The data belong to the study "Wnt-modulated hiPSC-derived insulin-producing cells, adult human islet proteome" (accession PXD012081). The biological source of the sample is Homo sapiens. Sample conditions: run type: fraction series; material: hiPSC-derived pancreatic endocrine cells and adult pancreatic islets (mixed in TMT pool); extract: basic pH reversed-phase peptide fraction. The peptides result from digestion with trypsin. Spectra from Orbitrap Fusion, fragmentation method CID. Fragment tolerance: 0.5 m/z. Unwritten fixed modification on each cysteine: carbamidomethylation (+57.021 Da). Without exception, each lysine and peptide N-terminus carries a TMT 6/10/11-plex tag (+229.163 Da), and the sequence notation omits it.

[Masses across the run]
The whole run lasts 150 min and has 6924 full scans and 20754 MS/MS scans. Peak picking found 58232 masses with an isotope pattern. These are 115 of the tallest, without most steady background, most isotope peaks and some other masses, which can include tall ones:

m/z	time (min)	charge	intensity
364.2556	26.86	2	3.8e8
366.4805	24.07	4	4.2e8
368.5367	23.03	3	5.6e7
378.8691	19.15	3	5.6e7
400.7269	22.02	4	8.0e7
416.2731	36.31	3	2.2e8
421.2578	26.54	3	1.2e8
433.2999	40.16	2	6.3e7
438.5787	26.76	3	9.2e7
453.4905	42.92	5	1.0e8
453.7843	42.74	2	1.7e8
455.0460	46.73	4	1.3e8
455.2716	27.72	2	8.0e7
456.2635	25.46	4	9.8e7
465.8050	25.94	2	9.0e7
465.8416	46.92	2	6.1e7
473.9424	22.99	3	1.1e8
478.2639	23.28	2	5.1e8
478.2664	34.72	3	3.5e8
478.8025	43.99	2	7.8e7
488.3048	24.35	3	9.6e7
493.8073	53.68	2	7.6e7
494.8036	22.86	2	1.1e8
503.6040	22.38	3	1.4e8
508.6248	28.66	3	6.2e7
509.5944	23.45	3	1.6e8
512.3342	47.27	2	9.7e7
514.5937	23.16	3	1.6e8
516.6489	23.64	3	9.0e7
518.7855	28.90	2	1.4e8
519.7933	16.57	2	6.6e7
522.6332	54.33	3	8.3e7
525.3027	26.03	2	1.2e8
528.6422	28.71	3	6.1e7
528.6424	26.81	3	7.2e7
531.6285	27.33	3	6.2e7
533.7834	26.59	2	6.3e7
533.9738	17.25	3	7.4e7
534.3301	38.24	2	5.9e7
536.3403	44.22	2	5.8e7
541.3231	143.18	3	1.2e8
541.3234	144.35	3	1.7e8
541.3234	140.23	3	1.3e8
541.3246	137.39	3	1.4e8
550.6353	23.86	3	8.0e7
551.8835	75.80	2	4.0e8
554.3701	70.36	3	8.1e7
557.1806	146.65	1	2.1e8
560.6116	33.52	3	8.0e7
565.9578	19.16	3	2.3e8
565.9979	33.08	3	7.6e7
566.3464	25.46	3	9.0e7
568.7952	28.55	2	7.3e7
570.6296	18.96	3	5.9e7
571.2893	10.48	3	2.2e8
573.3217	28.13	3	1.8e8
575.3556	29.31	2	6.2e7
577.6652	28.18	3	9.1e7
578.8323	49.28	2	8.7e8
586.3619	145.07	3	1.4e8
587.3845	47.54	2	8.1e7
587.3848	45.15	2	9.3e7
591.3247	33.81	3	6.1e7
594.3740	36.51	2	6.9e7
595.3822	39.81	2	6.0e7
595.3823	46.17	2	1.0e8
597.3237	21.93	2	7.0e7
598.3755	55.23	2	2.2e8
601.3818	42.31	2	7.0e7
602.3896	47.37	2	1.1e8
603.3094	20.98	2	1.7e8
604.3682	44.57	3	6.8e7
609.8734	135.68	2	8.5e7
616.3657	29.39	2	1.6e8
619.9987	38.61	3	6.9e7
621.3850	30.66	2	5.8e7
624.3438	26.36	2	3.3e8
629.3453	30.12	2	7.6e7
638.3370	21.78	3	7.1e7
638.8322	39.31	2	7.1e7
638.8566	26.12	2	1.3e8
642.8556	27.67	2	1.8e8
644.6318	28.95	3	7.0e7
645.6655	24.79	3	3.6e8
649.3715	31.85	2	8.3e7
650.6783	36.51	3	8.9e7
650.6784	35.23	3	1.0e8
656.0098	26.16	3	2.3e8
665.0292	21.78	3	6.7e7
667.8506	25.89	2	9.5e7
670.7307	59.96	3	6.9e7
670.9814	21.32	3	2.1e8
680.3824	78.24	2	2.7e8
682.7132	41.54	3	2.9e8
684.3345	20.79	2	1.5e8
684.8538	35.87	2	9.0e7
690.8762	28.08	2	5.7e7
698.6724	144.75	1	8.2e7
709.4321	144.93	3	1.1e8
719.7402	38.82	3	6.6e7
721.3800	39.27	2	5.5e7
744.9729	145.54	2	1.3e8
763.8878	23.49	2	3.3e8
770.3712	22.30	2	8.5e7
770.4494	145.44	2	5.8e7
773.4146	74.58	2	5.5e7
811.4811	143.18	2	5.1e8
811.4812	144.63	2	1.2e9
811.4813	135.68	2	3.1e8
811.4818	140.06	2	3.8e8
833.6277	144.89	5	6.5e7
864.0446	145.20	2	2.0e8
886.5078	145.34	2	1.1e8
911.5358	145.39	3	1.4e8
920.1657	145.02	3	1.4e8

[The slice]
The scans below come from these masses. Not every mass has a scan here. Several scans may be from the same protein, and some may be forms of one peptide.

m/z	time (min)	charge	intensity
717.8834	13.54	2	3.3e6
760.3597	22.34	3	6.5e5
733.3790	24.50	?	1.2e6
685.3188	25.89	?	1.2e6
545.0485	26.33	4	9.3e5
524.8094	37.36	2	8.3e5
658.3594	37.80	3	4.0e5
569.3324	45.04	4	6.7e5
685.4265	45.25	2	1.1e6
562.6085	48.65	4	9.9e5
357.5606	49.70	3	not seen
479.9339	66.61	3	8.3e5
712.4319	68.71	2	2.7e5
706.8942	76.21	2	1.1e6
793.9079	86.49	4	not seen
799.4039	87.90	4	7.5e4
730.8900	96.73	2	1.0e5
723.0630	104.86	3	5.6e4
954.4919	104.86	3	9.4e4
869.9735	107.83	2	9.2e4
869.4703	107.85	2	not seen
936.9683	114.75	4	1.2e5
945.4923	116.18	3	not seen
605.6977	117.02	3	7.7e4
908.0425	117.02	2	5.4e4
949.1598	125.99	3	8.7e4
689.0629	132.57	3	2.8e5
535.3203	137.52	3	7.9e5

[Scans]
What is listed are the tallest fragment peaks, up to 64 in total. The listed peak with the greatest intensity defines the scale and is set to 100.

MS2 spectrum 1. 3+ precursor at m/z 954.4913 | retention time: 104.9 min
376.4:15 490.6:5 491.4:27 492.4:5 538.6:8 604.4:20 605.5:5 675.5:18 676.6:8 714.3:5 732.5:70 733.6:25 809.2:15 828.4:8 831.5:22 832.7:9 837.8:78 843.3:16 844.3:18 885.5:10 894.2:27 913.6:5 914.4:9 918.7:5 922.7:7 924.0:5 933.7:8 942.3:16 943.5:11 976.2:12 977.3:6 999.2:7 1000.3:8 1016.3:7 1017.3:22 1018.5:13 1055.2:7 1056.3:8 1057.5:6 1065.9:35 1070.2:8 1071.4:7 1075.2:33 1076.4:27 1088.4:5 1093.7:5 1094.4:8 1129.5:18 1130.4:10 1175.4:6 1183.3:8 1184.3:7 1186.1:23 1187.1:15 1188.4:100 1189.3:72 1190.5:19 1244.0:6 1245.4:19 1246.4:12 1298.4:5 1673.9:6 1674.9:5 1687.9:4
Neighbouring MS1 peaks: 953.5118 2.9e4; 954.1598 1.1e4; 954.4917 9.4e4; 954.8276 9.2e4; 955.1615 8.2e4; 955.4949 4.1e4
Top candidate: M(+15.99)LGEDGQVIGPSQESAGEVGALDK (99%)
Source protein: Cullin-7 (CUL7, Q14999)
Fragment matches:
y1: 376.4
y2: 491.4
y3: 604.4
y4: 675.5
y5: 732.5
y6: 831.5
y14^2: 809.2
y15: 1673.9
y15^2: 837.8
y16^2: 894.2
y20^2: 1093.7
b7: 976.2
b8: 1075.2
b9: 1188.4
b10: 1245.4
b14^2: 844.3
b18^2: 1016.3
b19^2: 1065.9
b20^2: 1094.4
b21^2: 1129.5
b22^2: 1186.1
y5-H2O: 714.3
y15-H2O^2: 828.4
y2 13C: 492.4
y3 13C: 605.5
y4 13C: 676.6
y5 13C: 733.6
b7 13C: 977.3
b9 13C: 1189.3
b10 13C: 1246.4
y15 13C: 1674.9

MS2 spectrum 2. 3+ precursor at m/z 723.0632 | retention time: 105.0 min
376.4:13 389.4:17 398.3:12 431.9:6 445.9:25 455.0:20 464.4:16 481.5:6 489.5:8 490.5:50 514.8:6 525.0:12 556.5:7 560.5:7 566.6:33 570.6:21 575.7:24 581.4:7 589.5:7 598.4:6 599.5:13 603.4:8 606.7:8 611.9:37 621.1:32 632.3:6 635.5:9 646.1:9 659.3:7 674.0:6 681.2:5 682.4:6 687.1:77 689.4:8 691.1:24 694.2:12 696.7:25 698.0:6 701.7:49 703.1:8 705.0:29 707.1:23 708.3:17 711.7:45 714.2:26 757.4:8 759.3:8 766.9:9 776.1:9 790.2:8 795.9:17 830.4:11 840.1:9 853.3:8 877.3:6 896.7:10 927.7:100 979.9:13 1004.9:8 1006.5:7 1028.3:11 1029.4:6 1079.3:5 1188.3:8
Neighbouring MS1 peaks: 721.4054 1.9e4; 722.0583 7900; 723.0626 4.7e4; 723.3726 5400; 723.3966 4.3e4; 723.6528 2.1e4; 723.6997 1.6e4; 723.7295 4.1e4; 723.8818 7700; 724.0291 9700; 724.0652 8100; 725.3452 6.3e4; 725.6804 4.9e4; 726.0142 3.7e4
Top candidate: VDHLTLACTPGSSPTLLR (99%)
Source protein: 4-hydroxyphenylpyruvate dioxygenase-like protein (HPDL, Q96IR7)
Fragment matches:
y5: 599.5
y9: 927.7
y9^2: 464.4
y13^2: 687.1
y16^3: 575.7
b5^2: 398.3
b6^2: 455.0
b7: 979.9
b7^2: 490.5
b8^2: 570.6
b9^2: 621.1
b11^2: 698.0
b13-H2O^2: 776.1

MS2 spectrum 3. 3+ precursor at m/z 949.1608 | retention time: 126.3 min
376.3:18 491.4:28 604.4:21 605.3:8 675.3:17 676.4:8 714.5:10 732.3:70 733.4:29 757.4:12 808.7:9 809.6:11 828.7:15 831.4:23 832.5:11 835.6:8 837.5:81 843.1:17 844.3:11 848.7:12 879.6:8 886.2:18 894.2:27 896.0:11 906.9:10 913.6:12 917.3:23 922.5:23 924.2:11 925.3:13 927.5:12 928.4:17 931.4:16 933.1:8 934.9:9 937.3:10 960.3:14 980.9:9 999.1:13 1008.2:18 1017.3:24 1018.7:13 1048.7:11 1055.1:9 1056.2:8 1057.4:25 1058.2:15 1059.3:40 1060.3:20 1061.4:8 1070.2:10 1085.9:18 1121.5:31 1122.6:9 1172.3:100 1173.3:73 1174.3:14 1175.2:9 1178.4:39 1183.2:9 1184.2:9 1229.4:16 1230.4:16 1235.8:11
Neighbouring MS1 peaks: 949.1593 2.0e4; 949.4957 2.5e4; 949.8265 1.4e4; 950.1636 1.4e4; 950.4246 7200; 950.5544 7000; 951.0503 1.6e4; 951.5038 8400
Compared with scan 1, the neutral mass is about 15.99 Da lighter. The peaks in common include scan 1's y2, y3, y4, y5, y6, y14^2, y15^2 and y16^2. Shifted by that mass, divided by the ion's charge: scan 1's b8 to 1059.3, b9 to 1172.3, b10 to 1229.4, b20^2 to 1085.9, b21^2 to 1121.5.
Top candidate: MLGEDGQVIGPSQESAGEVGALDK (99%)
Source protein: Cullin-7 (CUL7, Q14999)
Fragment matches:
y1: 376.3
y2: 491.4
y3: 604.4
y4: 675.3
y5: 732.3
y6: 831.4
y8: 1017.3
y14^2: 808.7
y15^2: 837.5
y16^2: 894.2
b8: 1059.3
b9: 1172.3
b10: 1229.4
b15^2: 879.6
b19^2: 1057.4
b20^2: 1085.9
b21^2: 1121.5
b22^2: 1178.4
b23^2: 1235.8
b7 or y7: 960.3
y3 13C: 605.3
y4 13C: 676.4
y5 13C: 733.4
y6 13C: 832.5
b8 13C: 1060.3
b9 13C: 1173.3
b10 13C: 1230.4

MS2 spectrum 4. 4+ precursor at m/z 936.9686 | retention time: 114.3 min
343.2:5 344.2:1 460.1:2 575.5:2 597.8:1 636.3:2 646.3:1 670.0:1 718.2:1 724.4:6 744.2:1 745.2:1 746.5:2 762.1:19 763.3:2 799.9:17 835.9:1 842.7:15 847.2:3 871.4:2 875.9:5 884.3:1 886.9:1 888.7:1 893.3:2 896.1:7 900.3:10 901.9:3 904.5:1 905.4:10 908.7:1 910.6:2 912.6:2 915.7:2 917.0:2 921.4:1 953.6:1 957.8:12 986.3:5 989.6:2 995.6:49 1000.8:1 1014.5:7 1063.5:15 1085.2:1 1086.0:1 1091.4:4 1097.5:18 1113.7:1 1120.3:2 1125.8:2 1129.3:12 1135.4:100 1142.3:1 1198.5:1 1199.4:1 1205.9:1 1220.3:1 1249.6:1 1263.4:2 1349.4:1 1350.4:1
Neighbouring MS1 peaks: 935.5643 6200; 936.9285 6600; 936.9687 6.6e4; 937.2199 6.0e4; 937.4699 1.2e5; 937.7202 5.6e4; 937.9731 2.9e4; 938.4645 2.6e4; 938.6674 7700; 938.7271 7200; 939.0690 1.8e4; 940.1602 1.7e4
Top candidate: KSEDEEDAAKDTYIIECQGIGM(+15.99)TNPNL (99%)
Source protein: RNA 3'-terminal phosphate cyclase (RTCA, O00442)
Fragment matches:
y3: 343.2
b14^3: 762.1
b15^3: 799.9
b16^2: 1263.4
b16^3: 842.7
b19^3: 957.8
b20^3: 995.6
b21^3: 1014.5
b22^3: 1063.5
b24^3: 1135.4
b24-H2O^3 or b24-NH3^3: 1129.3

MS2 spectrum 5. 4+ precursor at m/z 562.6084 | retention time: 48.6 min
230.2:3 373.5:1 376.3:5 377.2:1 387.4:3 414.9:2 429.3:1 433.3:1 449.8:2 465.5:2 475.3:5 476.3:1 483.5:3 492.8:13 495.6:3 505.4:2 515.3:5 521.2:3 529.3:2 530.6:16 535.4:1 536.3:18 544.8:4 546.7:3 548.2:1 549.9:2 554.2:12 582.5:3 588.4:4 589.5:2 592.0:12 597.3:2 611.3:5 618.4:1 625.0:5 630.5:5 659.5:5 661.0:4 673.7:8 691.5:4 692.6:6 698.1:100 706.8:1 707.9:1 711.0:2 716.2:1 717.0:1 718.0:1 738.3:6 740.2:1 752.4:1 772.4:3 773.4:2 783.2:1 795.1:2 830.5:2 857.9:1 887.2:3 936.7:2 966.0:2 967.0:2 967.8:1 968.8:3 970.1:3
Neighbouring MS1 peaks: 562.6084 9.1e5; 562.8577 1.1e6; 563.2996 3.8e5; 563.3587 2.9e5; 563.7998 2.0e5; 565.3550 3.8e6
Top candidate: GKESEKELALVK (99%)
Source protein: Cation-dependent mannose-6-phosphate receptor (M6PR, P20645)
Fragment matches:
y1: 376.3
y2: 475.3
y3: 588.4
y4: 659.5
b6^2: 673.7
b7^3: 492.8
b8^3: 530.6
b9^2: 830.5
b9^3: 554.2
b10^2: 887.2
b10^3: 592.0
y1 13C: 377.2
y2 13C: 476.3
y3 13C: 589.5

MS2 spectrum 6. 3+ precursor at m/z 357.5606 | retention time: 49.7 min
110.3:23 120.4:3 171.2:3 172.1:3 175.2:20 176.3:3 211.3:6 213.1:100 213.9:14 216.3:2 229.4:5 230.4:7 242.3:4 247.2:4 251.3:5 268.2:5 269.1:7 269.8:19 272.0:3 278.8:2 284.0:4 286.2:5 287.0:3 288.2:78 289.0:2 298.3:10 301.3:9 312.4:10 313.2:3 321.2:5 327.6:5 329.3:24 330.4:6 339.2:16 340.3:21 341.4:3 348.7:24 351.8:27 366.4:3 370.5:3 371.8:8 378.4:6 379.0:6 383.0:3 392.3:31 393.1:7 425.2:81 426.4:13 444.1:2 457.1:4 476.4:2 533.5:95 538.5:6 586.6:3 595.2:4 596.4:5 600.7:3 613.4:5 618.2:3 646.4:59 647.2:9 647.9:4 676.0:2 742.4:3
Top candidate: VFGLHLR (99%)
Source protein: Necdin (NDN, Q99608)
Fragment matches:
y1: 175.2
y2: 288.2
y3: 425.2
y3^2: 213.1
y4: 538.5
y4^2: 269.8
y5^2: 298.3
y6: 742.4
y6^2: 371.8
b1: 329.3
b2: 476.4
b3: 533.5
b4: 646.4
b5^2: 392.3
a1: 301.3
precursor-H2O^3: 351.8
immonium H: 110.3
y3 13C: 426.4
b4 13C: 647.2

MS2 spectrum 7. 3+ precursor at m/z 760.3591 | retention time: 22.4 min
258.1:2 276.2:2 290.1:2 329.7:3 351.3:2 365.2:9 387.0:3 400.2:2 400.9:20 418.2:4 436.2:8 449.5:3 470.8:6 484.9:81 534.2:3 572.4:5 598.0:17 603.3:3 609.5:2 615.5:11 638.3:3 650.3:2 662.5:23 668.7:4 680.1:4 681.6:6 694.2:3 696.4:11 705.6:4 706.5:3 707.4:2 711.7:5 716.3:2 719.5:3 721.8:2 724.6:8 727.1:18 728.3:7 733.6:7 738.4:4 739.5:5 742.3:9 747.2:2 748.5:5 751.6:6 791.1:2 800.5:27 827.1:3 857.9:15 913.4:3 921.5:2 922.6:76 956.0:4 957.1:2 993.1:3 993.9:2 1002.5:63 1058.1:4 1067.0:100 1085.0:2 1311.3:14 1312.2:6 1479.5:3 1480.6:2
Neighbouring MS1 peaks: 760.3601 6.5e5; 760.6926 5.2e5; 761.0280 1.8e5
Top candidate: KAAAPAPEEEM(+15.99)DECEQ (99%)
Source protein: Elongation factor 1-gamma (EEF1G, P26641)
Fragment matches:
y2: 276.2
y3: 436.2
y5: 680.1
y6: 827.1
y10: 1311.3
y12: 1479.5
b2^2: 329.7
b3^2: 365.2
b4^2: 400.9
b5^2: 449.5
b6^2: 484.9
b8^2: 598.0
b9^2: 662.5
b10^2: 727.1
b12^2: 857.9
b13^2: 922.6
b14^2: 1002.5
b15^2: 1067.0
y2-H2O: 258.1
b4 or b11^2: 800.5
y10 13C: 1312.2
y12 13C: 1480.6

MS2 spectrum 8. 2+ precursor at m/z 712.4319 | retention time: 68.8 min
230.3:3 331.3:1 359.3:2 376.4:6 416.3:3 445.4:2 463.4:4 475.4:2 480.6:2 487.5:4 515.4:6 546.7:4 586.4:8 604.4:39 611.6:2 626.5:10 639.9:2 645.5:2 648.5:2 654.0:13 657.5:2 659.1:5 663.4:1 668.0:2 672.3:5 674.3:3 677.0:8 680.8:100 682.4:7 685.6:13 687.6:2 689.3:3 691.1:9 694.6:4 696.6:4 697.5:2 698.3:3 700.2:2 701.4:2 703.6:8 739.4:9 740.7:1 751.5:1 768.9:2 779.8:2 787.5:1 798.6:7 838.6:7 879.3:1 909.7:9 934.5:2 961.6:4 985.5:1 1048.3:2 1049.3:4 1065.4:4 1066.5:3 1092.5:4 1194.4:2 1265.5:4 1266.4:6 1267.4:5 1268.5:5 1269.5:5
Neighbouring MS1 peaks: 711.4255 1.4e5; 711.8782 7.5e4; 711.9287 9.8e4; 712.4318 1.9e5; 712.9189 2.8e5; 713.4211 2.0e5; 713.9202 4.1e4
Top candidate: EGVAVLYSK (99%)
Source protein: Probable E3 ubiquitin-protein ligase HERC1 (HERC1, Q15751)
Fragment matches:
y1: 376.4
y2: 463.4
y3: 626.5
y4: 739.4
y5: 838.6
y6: 909.7
b2: 416.3
b3: 515.4
b4: 586.4
b5: 685.6
b6: 798.6
b7: 961.6
a1: 331.3
a3: 487.5
a5: 657.5
precursor-H2O^2: 703.6

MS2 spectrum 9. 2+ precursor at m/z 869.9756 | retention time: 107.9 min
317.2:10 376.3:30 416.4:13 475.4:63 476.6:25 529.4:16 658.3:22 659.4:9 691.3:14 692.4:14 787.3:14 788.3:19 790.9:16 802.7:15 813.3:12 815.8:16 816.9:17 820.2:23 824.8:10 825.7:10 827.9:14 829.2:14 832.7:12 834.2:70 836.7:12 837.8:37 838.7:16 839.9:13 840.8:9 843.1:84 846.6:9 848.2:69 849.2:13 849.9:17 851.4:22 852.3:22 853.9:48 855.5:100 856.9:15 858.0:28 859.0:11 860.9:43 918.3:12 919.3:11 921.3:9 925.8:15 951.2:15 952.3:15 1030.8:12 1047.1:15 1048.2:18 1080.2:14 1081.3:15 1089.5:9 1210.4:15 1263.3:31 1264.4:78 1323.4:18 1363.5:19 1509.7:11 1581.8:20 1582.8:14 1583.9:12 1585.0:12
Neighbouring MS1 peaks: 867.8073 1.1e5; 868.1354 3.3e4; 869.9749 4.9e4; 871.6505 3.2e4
Top candidate: SVLEEMETDVK via the M+1 peak (99%)
Source protein: Cullin-7 (CUL7, Q14999)
Fragment matches:
y1: 376.3
y2: 475.4
y4: 691.3
y5: 820.2
y6: 951.2
b1: 317.2
b2: 416.4
b3: 529.4
b4: 658.3
b5: 787.3
b6: 918.3
b9: 1263.3
precursor-H2O^2: 860.9
b4 13C: 659.4

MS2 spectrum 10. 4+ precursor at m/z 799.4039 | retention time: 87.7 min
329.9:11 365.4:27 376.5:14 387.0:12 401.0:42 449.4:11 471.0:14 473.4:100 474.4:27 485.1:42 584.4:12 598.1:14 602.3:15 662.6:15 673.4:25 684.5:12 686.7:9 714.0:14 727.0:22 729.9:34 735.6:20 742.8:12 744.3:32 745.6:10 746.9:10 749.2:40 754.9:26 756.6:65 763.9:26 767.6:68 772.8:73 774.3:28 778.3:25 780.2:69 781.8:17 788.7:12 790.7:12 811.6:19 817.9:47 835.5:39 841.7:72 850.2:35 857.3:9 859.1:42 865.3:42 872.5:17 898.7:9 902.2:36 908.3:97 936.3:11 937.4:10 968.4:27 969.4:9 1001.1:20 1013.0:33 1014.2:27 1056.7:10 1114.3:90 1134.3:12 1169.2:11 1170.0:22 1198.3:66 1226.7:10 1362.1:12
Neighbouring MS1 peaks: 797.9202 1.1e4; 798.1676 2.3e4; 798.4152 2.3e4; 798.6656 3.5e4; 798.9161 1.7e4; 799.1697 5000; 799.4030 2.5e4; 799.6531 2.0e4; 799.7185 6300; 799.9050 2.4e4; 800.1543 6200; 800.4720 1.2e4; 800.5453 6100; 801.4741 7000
Relative to scan 7, the neutral mass is about 915.53 Da heavier. The peaks in common include that scan's b2^2, b3^2, b4^2, b5^2, b6^2, b8^2, b9^2 and b10^2.
Top candidate: KAAAPAPEEEMDECEQALAAEPK plus a sodium ion in place of a proton (+21.982 Da), site not determined (90%)
Source protein: Elongation factor 1-gamma (EEF1G, P26641)
Fragment matches:
y1: 376.5
y2: 473.4
y3: 602.3
y4: 673.4
y5: 744.3
y6: 857.3
y8: 1056.7
y11^2: 749.2
y15^2: 1001.1
y17^2: 1114.3
y19^2: 1198.3
b2^2: 329.9
b3^2: 365.4
b4^2: 401.0
b5^2: 449.4
b6^2: 485.1
b8^2: 598.1
b9^2: 662.6
b10^2: 727.0
b12^2: 850.2
b16^2: 1134.3
b17^2: 1170.0
b21^2: 1362.1
y2 13C: 474.4

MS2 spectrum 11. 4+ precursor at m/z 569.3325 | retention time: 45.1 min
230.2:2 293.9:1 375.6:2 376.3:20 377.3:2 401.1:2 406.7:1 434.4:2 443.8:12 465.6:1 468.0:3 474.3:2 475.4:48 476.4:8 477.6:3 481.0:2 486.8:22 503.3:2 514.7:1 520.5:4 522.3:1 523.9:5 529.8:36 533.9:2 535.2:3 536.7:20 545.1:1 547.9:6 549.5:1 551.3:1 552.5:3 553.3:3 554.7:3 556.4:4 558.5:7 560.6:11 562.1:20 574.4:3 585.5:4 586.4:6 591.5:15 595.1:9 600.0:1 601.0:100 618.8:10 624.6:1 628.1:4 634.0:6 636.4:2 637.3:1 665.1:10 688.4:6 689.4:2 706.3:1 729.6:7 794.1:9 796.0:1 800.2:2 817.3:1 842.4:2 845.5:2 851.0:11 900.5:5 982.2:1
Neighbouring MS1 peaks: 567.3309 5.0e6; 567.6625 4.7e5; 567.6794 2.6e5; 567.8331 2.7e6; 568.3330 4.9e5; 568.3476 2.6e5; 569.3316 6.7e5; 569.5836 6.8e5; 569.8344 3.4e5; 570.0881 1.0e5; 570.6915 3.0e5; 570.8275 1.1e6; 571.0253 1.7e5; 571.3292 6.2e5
Top candidate: KSFLHEQEENVVK (99%)
Source protein: Ras GTPase-activating-like protein IQGAP2 (IQGAP2, Q13576)
Fragment matches:
y1: 376.3
y2: 475.4
y3: 574.4
y4: 688.4
b4^2: 468.0
b5^2: 536.7
b6^2: 601.0
b7^2: 665.1
b7^3: 443.8
b8^2: 729.6
b8^3: 486.8
b9^2: 794.1
b9^3: 529.8
b10^2: 851.0
b11^2: 900.5
y3-H2O: 556.4
y1 13C: 377.3
y2 13C: 476.4
y4 13C: 689.4

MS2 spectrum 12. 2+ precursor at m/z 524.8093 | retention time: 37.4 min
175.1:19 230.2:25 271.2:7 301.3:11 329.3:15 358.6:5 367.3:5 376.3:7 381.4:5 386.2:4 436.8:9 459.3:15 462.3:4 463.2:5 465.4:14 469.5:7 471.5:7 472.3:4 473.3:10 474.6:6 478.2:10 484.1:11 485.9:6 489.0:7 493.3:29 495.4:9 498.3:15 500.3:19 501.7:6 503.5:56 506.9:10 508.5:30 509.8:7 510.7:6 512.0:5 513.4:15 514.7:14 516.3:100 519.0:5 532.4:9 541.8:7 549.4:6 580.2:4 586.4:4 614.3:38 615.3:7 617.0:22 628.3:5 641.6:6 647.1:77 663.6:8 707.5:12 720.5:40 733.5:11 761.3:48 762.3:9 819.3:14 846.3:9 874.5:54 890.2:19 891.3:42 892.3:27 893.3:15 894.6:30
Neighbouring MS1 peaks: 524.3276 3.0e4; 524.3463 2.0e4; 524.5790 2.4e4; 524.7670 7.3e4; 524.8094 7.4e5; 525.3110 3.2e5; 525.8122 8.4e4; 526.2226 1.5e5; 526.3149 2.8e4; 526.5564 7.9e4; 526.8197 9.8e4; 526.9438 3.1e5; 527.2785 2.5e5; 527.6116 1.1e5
Top candidate: VGNNFLR (99%)
Source protein: Integrator complex subunit 7 (INTS7, Q9NVH2)
Fragment matches:
y1: 175.1
y4: 549.4
y6: 720.5
b1: 329.3
b2: 386.2
b3: 500.3
b4: 614.3
b5: 761.3
b6: 874.5
y2-NH3: 271.2
a1: 301.3
a4: 586.4
b4 13C: 615.3
b5 13C: 762.3

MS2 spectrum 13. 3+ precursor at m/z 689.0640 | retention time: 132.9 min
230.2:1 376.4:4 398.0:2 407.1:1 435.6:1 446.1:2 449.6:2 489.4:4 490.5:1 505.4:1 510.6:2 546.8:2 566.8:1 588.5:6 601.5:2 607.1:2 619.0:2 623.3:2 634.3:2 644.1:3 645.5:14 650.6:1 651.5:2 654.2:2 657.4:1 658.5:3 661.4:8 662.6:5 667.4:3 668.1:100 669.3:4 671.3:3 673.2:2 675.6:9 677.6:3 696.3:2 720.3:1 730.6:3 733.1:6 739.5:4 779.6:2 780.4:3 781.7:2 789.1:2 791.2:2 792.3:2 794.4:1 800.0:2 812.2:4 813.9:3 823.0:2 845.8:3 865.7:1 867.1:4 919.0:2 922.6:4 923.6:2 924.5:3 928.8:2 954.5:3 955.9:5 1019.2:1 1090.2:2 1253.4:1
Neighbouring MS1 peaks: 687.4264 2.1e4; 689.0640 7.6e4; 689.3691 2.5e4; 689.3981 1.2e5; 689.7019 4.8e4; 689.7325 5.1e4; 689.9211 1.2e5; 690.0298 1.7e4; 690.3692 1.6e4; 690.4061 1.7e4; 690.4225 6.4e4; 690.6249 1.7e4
Top candidate: DYVLAVEAYHSVIK (99%)
Source protein: Trafficking protein particle complex subunit 12 (TRAPPC12, Q8WVT3)
Fragment matches:
y1: 376.4
y2: 489.4
y4: 675.6
b11^2: 739.5
b12^2: 789.1
y4-NH3: 658.5
y2 13C: 490.5

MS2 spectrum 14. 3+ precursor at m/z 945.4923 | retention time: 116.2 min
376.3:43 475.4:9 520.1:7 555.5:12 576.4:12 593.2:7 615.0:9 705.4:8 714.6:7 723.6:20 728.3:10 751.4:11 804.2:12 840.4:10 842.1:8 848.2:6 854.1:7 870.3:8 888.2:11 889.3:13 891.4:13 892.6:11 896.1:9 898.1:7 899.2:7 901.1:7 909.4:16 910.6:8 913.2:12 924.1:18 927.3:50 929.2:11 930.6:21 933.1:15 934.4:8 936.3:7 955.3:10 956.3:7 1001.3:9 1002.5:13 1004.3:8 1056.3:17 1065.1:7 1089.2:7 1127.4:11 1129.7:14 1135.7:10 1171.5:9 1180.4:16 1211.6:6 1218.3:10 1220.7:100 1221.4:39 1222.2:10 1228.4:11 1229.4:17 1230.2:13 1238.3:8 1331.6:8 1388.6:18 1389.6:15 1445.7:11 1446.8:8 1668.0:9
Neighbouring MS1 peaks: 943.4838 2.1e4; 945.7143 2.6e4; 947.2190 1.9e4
Top candidate: no reliable match

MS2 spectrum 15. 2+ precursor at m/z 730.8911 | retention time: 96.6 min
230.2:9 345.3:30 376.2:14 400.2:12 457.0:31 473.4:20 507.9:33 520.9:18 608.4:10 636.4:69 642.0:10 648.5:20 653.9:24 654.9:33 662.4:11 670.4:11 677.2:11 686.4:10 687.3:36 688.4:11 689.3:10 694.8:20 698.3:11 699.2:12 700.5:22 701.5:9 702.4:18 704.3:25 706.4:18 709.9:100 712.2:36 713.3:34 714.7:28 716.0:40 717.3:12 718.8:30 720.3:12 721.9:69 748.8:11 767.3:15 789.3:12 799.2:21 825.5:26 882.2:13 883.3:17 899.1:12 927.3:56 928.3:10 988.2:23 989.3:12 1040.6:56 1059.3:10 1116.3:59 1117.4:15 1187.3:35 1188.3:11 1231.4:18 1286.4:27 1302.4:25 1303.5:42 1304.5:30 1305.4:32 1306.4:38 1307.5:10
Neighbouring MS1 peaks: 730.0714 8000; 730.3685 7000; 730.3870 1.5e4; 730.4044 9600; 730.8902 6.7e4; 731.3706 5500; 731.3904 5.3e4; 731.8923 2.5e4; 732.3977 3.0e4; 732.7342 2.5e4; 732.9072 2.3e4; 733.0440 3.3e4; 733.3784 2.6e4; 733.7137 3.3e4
Top candidate: DGAYYQLFVR (99%)
Source protein: tRNA (34-2'-O)-methyltransferase regulator WDR6 (WDR6, Q9NNW5)
Fragment matches:
y5: 662.4
y6: 825.5
y8: 1059.3
y9: 1116.3
b1: 345.3
b3: 473.4
b4: 636.4
b5: 799.2
b6: 927.3
b7: 1040.6
b8: 1187.3
b9: 1286.4
a4: 608.4
precursor-H2O^2: 721.9
b6 13C: 928.3
y9 13C: 1117.4
b8 13C: 1188.3

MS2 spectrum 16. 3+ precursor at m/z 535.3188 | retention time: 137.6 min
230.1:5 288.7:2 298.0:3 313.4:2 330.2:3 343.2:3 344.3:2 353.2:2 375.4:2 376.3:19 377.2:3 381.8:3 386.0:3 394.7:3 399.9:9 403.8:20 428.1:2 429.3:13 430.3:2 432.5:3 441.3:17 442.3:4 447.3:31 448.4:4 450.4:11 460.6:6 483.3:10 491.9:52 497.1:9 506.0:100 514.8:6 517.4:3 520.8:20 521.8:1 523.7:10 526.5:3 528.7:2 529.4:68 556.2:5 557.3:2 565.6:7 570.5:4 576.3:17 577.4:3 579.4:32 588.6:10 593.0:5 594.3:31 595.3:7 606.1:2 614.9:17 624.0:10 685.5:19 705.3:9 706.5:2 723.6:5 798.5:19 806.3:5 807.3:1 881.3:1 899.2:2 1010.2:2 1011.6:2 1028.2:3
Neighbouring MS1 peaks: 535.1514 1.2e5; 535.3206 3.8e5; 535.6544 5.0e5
Top candidate: SSIAPIVIFASNR (99%)
Source protein: RuvB-like 1 (RUVBL1, Q9Y265)
Fragment matches:
y3: 376.3
y4: 447.3
y5: 594.3
y7^2: 403.8
b3: 517.4
b5: 685.5
b6: 798.5
b6^2: 399.9
b8^2: 506.0
b9^2: 579.4
b10^2: 614.9
y4-H2O: 429.3
y5-H2O: 576.3
b8-H2O^2: 497.1
precursor-H2O^3: 529.4
y3 13C: 377.2
y4 13C: 448.4
y5 13C: 595.3

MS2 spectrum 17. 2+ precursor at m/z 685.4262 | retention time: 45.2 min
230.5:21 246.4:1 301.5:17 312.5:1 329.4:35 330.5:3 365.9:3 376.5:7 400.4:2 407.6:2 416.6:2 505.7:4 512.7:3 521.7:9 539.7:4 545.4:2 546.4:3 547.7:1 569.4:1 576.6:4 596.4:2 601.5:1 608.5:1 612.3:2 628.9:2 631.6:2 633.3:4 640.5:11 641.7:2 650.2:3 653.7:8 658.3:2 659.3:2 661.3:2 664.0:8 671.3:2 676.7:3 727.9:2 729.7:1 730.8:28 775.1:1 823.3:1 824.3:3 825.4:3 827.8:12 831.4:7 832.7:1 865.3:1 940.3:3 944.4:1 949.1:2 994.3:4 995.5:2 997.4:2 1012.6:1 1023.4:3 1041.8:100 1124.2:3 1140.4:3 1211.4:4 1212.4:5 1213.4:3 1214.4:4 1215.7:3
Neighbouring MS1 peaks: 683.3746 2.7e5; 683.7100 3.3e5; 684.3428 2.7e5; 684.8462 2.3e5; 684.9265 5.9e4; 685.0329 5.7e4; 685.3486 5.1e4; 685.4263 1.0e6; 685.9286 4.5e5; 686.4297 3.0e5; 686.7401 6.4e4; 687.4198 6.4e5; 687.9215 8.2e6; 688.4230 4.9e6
Top candidate: VPLTPQEK (99%)
Source protein: N-acetylgalactosaminyltransferase 7 (GALNT7, Q86SF2)
Fragment matches:
y1: 376.5
y2: 505.7
y3: 633.3
y4: 730.8
y4^2: 365.9
y7: 1041.8
b1: 329.4
b3: 539.7
b4: 640.5
a1: 301.5
y7^2 or b3-H2O: 521.7
precursor-H2O^2: 676.7

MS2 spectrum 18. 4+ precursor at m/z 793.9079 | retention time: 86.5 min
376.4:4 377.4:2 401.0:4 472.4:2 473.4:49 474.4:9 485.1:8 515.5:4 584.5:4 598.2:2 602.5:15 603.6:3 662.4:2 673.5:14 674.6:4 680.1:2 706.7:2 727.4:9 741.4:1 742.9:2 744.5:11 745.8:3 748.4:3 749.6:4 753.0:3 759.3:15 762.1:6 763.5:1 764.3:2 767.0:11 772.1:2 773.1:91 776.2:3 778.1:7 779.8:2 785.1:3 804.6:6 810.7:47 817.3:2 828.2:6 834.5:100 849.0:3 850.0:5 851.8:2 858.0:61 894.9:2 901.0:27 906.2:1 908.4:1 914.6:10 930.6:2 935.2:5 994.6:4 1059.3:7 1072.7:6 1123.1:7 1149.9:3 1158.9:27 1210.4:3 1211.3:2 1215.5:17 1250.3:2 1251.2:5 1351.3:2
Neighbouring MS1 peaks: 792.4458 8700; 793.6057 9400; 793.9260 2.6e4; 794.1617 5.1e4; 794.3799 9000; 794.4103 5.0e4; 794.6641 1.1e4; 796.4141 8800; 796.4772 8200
Against scan 10, the neutral mass is about 21.98 Da lighter. Shared peaks include that scan's b4^2, b6^2, b12^2, y1, y2, y3, y4 and y5. Moved by the same mass, divided by the ion's charge: scan 10's b16^2 to 1123.1, b17^2 to 1158.9.
Top candidate: KAAAPAPEEEMDECEQALAAEPK (99%)
Source protein: Elongation factor 1-gamma (EEF1G, P26641)
Fragment matches:
y1: 376.4
y2: 473.4
y3: 602.5
y4: 673.5
y5: 744.5
b4^2: 401.0
b6^2: 485.1
b12^2: 850.0
b13^2: 914.6
b14^2: 994.6
b15^2: 1059.3
b16^2: 1123.1
b17^2: 1158.9
b18^2: 1215.5
y3-H2O: 584.5
y2 13C: 474.4
y3 13C: 603.6
y4 13C: 674.6

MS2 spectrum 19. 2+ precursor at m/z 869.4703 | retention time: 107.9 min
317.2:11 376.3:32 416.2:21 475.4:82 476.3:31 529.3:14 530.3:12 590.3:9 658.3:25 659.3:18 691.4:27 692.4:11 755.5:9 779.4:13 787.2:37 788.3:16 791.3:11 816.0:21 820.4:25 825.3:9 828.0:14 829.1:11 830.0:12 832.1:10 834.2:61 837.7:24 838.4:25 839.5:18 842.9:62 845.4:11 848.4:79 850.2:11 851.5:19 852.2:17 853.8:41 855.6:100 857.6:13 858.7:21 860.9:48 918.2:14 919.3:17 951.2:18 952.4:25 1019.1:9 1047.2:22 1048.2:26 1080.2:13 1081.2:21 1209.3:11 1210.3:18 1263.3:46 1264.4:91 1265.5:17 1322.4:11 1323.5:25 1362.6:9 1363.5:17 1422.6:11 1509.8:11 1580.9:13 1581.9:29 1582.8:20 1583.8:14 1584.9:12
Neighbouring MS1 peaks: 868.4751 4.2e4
Top candidate: SVLEEMETDVK (99%)
Source protein: Cullin-7 (CUL7, Q14999)
Fragment matches:
y1: 376.3
y2: 475.4
y3: 590.3
y4: 691.4
y5: 820.4
y6: 951.2
y8: 1209.3
y9: 1322.4
b1: 317.2
b2: 416.2
b3: 529.3
b4: 658.3
b5: 787.2
b9: 1263.3
b10: 1362.6
precursor-H2O^2: 860.9
y2 13C: 476.3
y4 13C: 692.4
b5 13C: 788.3

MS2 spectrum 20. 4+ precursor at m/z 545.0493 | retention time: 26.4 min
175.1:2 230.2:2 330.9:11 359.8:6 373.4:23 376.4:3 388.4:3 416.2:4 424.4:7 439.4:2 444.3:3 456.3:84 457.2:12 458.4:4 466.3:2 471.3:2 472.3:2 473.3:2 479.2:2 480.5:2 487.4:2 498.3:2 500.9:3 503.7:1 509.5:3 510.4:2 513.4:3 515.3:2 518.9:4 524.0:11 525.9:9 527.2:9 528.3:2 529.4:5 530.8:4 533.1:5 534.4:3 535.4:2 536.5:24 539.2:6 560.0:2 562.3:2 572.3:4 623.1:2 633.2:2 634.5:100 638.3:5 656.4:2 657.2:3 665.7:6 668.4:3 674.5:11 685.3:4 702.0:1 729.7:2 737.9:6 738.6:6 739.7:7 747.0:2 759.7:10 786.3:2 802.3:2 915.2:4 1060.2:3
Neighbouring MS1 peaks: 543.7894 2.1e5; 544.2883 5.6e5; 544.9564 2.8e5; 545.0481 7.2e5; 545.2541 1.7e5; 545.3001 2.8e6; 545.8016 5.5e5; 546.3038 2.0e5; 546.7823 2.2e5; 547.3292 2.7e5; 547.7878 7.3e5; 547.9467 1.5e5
Top candidate: DQVIYPDGREDQKR (98%)
Source protein: ATP-binding cassette sub-family D member 3 (ABCD3, P28288)
Fragment matches:
y3^2: 330.9
y4^2: 388.4
y7^3: 373.4
y9^2: 665.7
y10^2: 747.0
b3: 572.3
b4: 685.3
b11^2: 759.7
b2-NH3: 456.3
b2-NH3 13C: 457.2

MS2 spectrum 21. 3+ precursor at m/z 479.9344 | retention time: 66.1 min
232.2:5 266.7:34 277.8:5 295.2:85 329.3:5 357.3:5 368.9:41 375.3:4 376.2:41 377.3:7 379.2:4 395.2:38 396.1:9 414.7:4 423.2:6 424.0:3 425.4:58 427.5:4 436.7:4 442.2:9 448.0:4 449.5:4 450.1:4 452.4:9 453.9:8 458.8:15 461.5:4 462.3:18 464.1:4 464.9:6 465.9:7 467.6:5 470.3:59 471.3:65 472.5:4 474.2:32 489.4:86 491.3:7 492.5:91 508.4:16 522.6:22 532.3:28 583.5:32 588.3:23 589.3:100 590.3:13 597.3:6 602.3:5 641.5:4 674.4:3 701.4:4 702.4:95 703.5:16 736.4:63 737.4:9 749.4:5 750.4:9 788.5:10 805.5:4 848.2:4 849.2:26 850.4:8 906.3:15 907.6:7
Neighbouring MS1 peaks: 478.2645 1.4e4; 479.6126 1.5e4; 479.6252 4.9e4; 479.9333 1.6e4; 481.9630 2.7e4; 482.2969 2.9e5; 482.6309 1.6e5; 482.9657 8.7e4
Top candidate: VYPLFGHYGR (99%)
Source protein: CUB and zona pellucida-like domain-containing protein 1 (CUZD1, Q86UP6)
Fragment matches:
y2: 232.2
y3: 395.2
y4: 532.3
y4^2: 266.7
y5^2: 295.2
y6: 736.4
y6^2: 368.9
b1: 329.3
b2: 492.5
b4: 702.4
b6: 906.3
b6^2: 453.9
b7^2: 522.6
y7^2 or b5^2: 425.4
y5 or b3: 589.3
y7 or b5: 849.2
y3 13C: 396.1
b4 13C: 703.5
y6 13C: 737.4

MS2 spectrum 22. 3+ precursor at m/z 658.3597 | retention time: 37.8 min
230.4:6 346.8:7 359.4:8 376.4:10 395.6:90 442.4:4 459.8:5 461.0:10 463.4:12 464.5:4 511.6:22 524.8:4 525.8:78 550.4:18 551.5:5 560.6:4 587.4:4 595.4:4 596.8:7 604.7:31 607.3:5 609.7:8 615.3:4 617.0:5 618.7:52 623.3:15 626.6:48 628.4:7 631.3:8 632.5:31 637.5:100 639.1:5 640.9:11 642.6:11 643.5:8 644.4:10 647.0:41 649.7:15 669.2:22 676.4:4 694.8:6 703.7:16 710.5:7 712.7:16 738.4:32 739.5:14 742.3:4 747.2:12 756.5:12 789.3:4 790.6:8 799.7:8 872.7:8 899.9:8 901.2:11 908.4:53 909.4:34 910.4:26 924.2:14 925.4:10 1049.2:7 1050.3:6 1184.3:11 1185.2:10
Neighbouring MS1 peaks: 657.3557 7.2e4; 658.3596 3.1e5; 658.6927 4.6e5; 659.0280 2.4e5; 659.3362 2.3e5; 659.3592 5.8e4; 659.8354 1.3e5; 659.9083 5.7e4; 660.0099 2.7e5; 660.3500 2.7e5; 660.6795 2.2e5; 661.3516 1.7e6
Top candidate: KSDMEWTSSSK (99%)
Source protein: Helicase-like transcription factor (HLTF, Q14527)
Fragment matches:
y1: 376.4
y2: 463.4
y3: 550.4
y4: 637.5
y5: 738.4
b1: 587.4
b3^2: 395.6
b4^2: 461.0
b6^2: 618.7
b7^2: 669.2
b8^2: 712.7
b10^2: 799.7
y1-NH3: 359.4
b8-H2O^2: 703.7
b9-H2O^2: 747.2
b10-H2O^2: 790.6
y2 13C: 464.5
y3 13C: 551.5
y5 13C: 739.5

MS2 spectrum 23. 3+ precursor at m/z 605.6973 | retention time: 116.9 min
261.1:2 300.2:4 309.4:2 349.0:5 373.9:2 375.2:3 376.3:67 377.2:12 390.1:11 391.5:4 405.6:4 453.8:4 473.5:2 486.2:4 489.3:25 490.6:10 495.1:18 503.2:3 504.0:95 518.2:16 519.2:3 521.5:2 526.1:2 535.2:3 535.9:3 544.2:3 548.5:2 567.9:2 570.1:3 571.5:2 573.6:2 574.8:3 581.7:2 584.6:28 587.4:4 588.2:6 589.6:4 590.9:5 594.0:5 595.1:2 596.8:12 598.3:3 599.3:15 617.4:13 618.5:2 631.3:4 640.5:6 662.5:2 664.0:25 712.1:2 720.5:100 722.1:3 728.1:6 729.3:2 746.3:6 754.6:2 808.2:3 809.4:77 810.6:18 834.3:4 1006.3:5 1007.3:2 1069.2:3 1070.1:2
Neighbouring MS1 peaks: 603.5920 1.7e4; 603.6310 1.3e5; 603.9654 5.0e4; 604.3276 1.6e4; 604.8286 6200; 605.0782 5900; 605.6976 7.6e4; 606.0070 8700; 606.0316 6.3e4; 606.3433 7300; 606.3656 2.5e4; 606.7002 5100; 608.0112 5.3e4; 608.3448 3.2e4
Top candidate: QQLPLPYEQLK (99%)
Source protein: MAD2L1-binding protein (MAD2L1BP, Q15013)
Fragment matches:
y1: 376.3
y2: 489.3
y3: 617.4
y6^2: 504.0
b2: 486.2
b3: 599.3
b5: 809.4
b6^2: 453.8
b9^2: 664.0
b10^2: 720.5
y1 13C: 377.2
y3 13C: 618.5
b5 13C: 810.6

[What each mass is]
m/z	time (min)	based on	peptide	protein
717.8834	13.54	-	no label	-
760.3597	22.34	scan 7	KAAAPAPEEEM(+15.99)DECEQ	EEF1G
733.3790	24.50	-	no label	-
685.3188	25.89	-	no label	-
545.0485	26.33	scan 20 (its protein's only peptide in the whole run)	DQVIYPDGREDQKR	ABCD3 (rests on one peptide)
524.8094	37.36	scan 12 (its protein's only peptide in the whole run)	VGNNFLR	INTS7 (rests on one peptide)
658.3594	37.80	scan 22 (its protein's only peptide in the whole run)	KSDMEWTSSSK	HLTF (rests on one peptide)
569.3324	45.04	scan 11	KSFLHEQEENVVK	IQGAP2
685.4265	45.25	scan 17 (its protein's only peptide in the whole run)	VPLTPQEK	GALNT7 (rests on one peptide)
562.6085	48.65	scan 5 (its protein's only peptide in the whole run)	GKESEKELALVK	M6PR (rests on one peptide)
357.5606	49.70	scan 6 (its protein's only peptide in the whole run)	VFGLHLR	NDN (rests on one peptide)
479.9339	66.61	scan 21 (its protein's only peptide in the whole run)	VYPLFGHYGR	CUZD1 (rests on one peptide)
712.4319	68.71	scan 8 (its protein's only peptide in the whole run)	EGVAVLYSK	HERC1 (rests on one peptide)
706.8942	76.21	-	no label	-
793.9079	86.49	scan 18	KAAAPAPEEEMDECEQALAAEPK	EEF1G
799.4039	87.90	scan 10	KAAAPAPEEEMDECEQALAAEPK with a sodium ion in place of a proton (+21.982 Da); the site is not settled	EEF1G
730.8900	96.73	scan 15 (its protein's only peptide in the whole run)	DGAYYQLFVR	WDR6 (rests on one peptide)
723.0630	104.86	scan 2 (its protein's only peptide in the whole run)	VDHLTLACTPGSSPTLLR	HPDL (rests on one peptide)
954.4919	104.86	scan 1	M(+15.99)LGEDGQVIGPSQESAGEVGALDK	CUL7
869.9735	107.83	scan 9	SVLEEMETDVK via the M+1 peak	CUL7
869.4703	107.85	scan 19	SVLEEMETDVK	CUL7
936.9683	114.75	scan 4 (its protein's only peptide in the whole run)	KSEDEEDAAKDTYIIECQGIGM(+15.99)TNPNL	RTCA (rests on one peptide)
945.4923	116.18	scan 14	no label	-
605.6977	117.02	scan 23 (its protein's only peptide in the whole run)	QQLPLPYEQLK	MAD2L1BP (rests on one peptide)
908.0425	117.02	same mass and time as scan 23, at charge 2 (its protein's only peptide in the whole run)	QQLPLPYEQLK	MAD2L1BP (rests on one peptide)
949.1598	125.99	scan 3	MLGEDGQVIGPSQESAGEVGALDK	CUL7
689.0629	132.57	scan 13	DYVLAVEAYHSVIK	TRAPPC12
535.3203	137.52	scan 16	SSIAPIVIFASNR	RUVBL1

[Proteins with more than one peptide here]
- Scans 1, 3, 9 and 19: 2 peptides of Cullin-7 (CUL7, Q14999). These scans cover residues 81-115 of its 1698 residues.
- Scans 7, 10 and 18: 2 peptides of Elongation factor 1-gamma (EEF1G, P26641). These scans cover residues 253-275 of its 437 residues.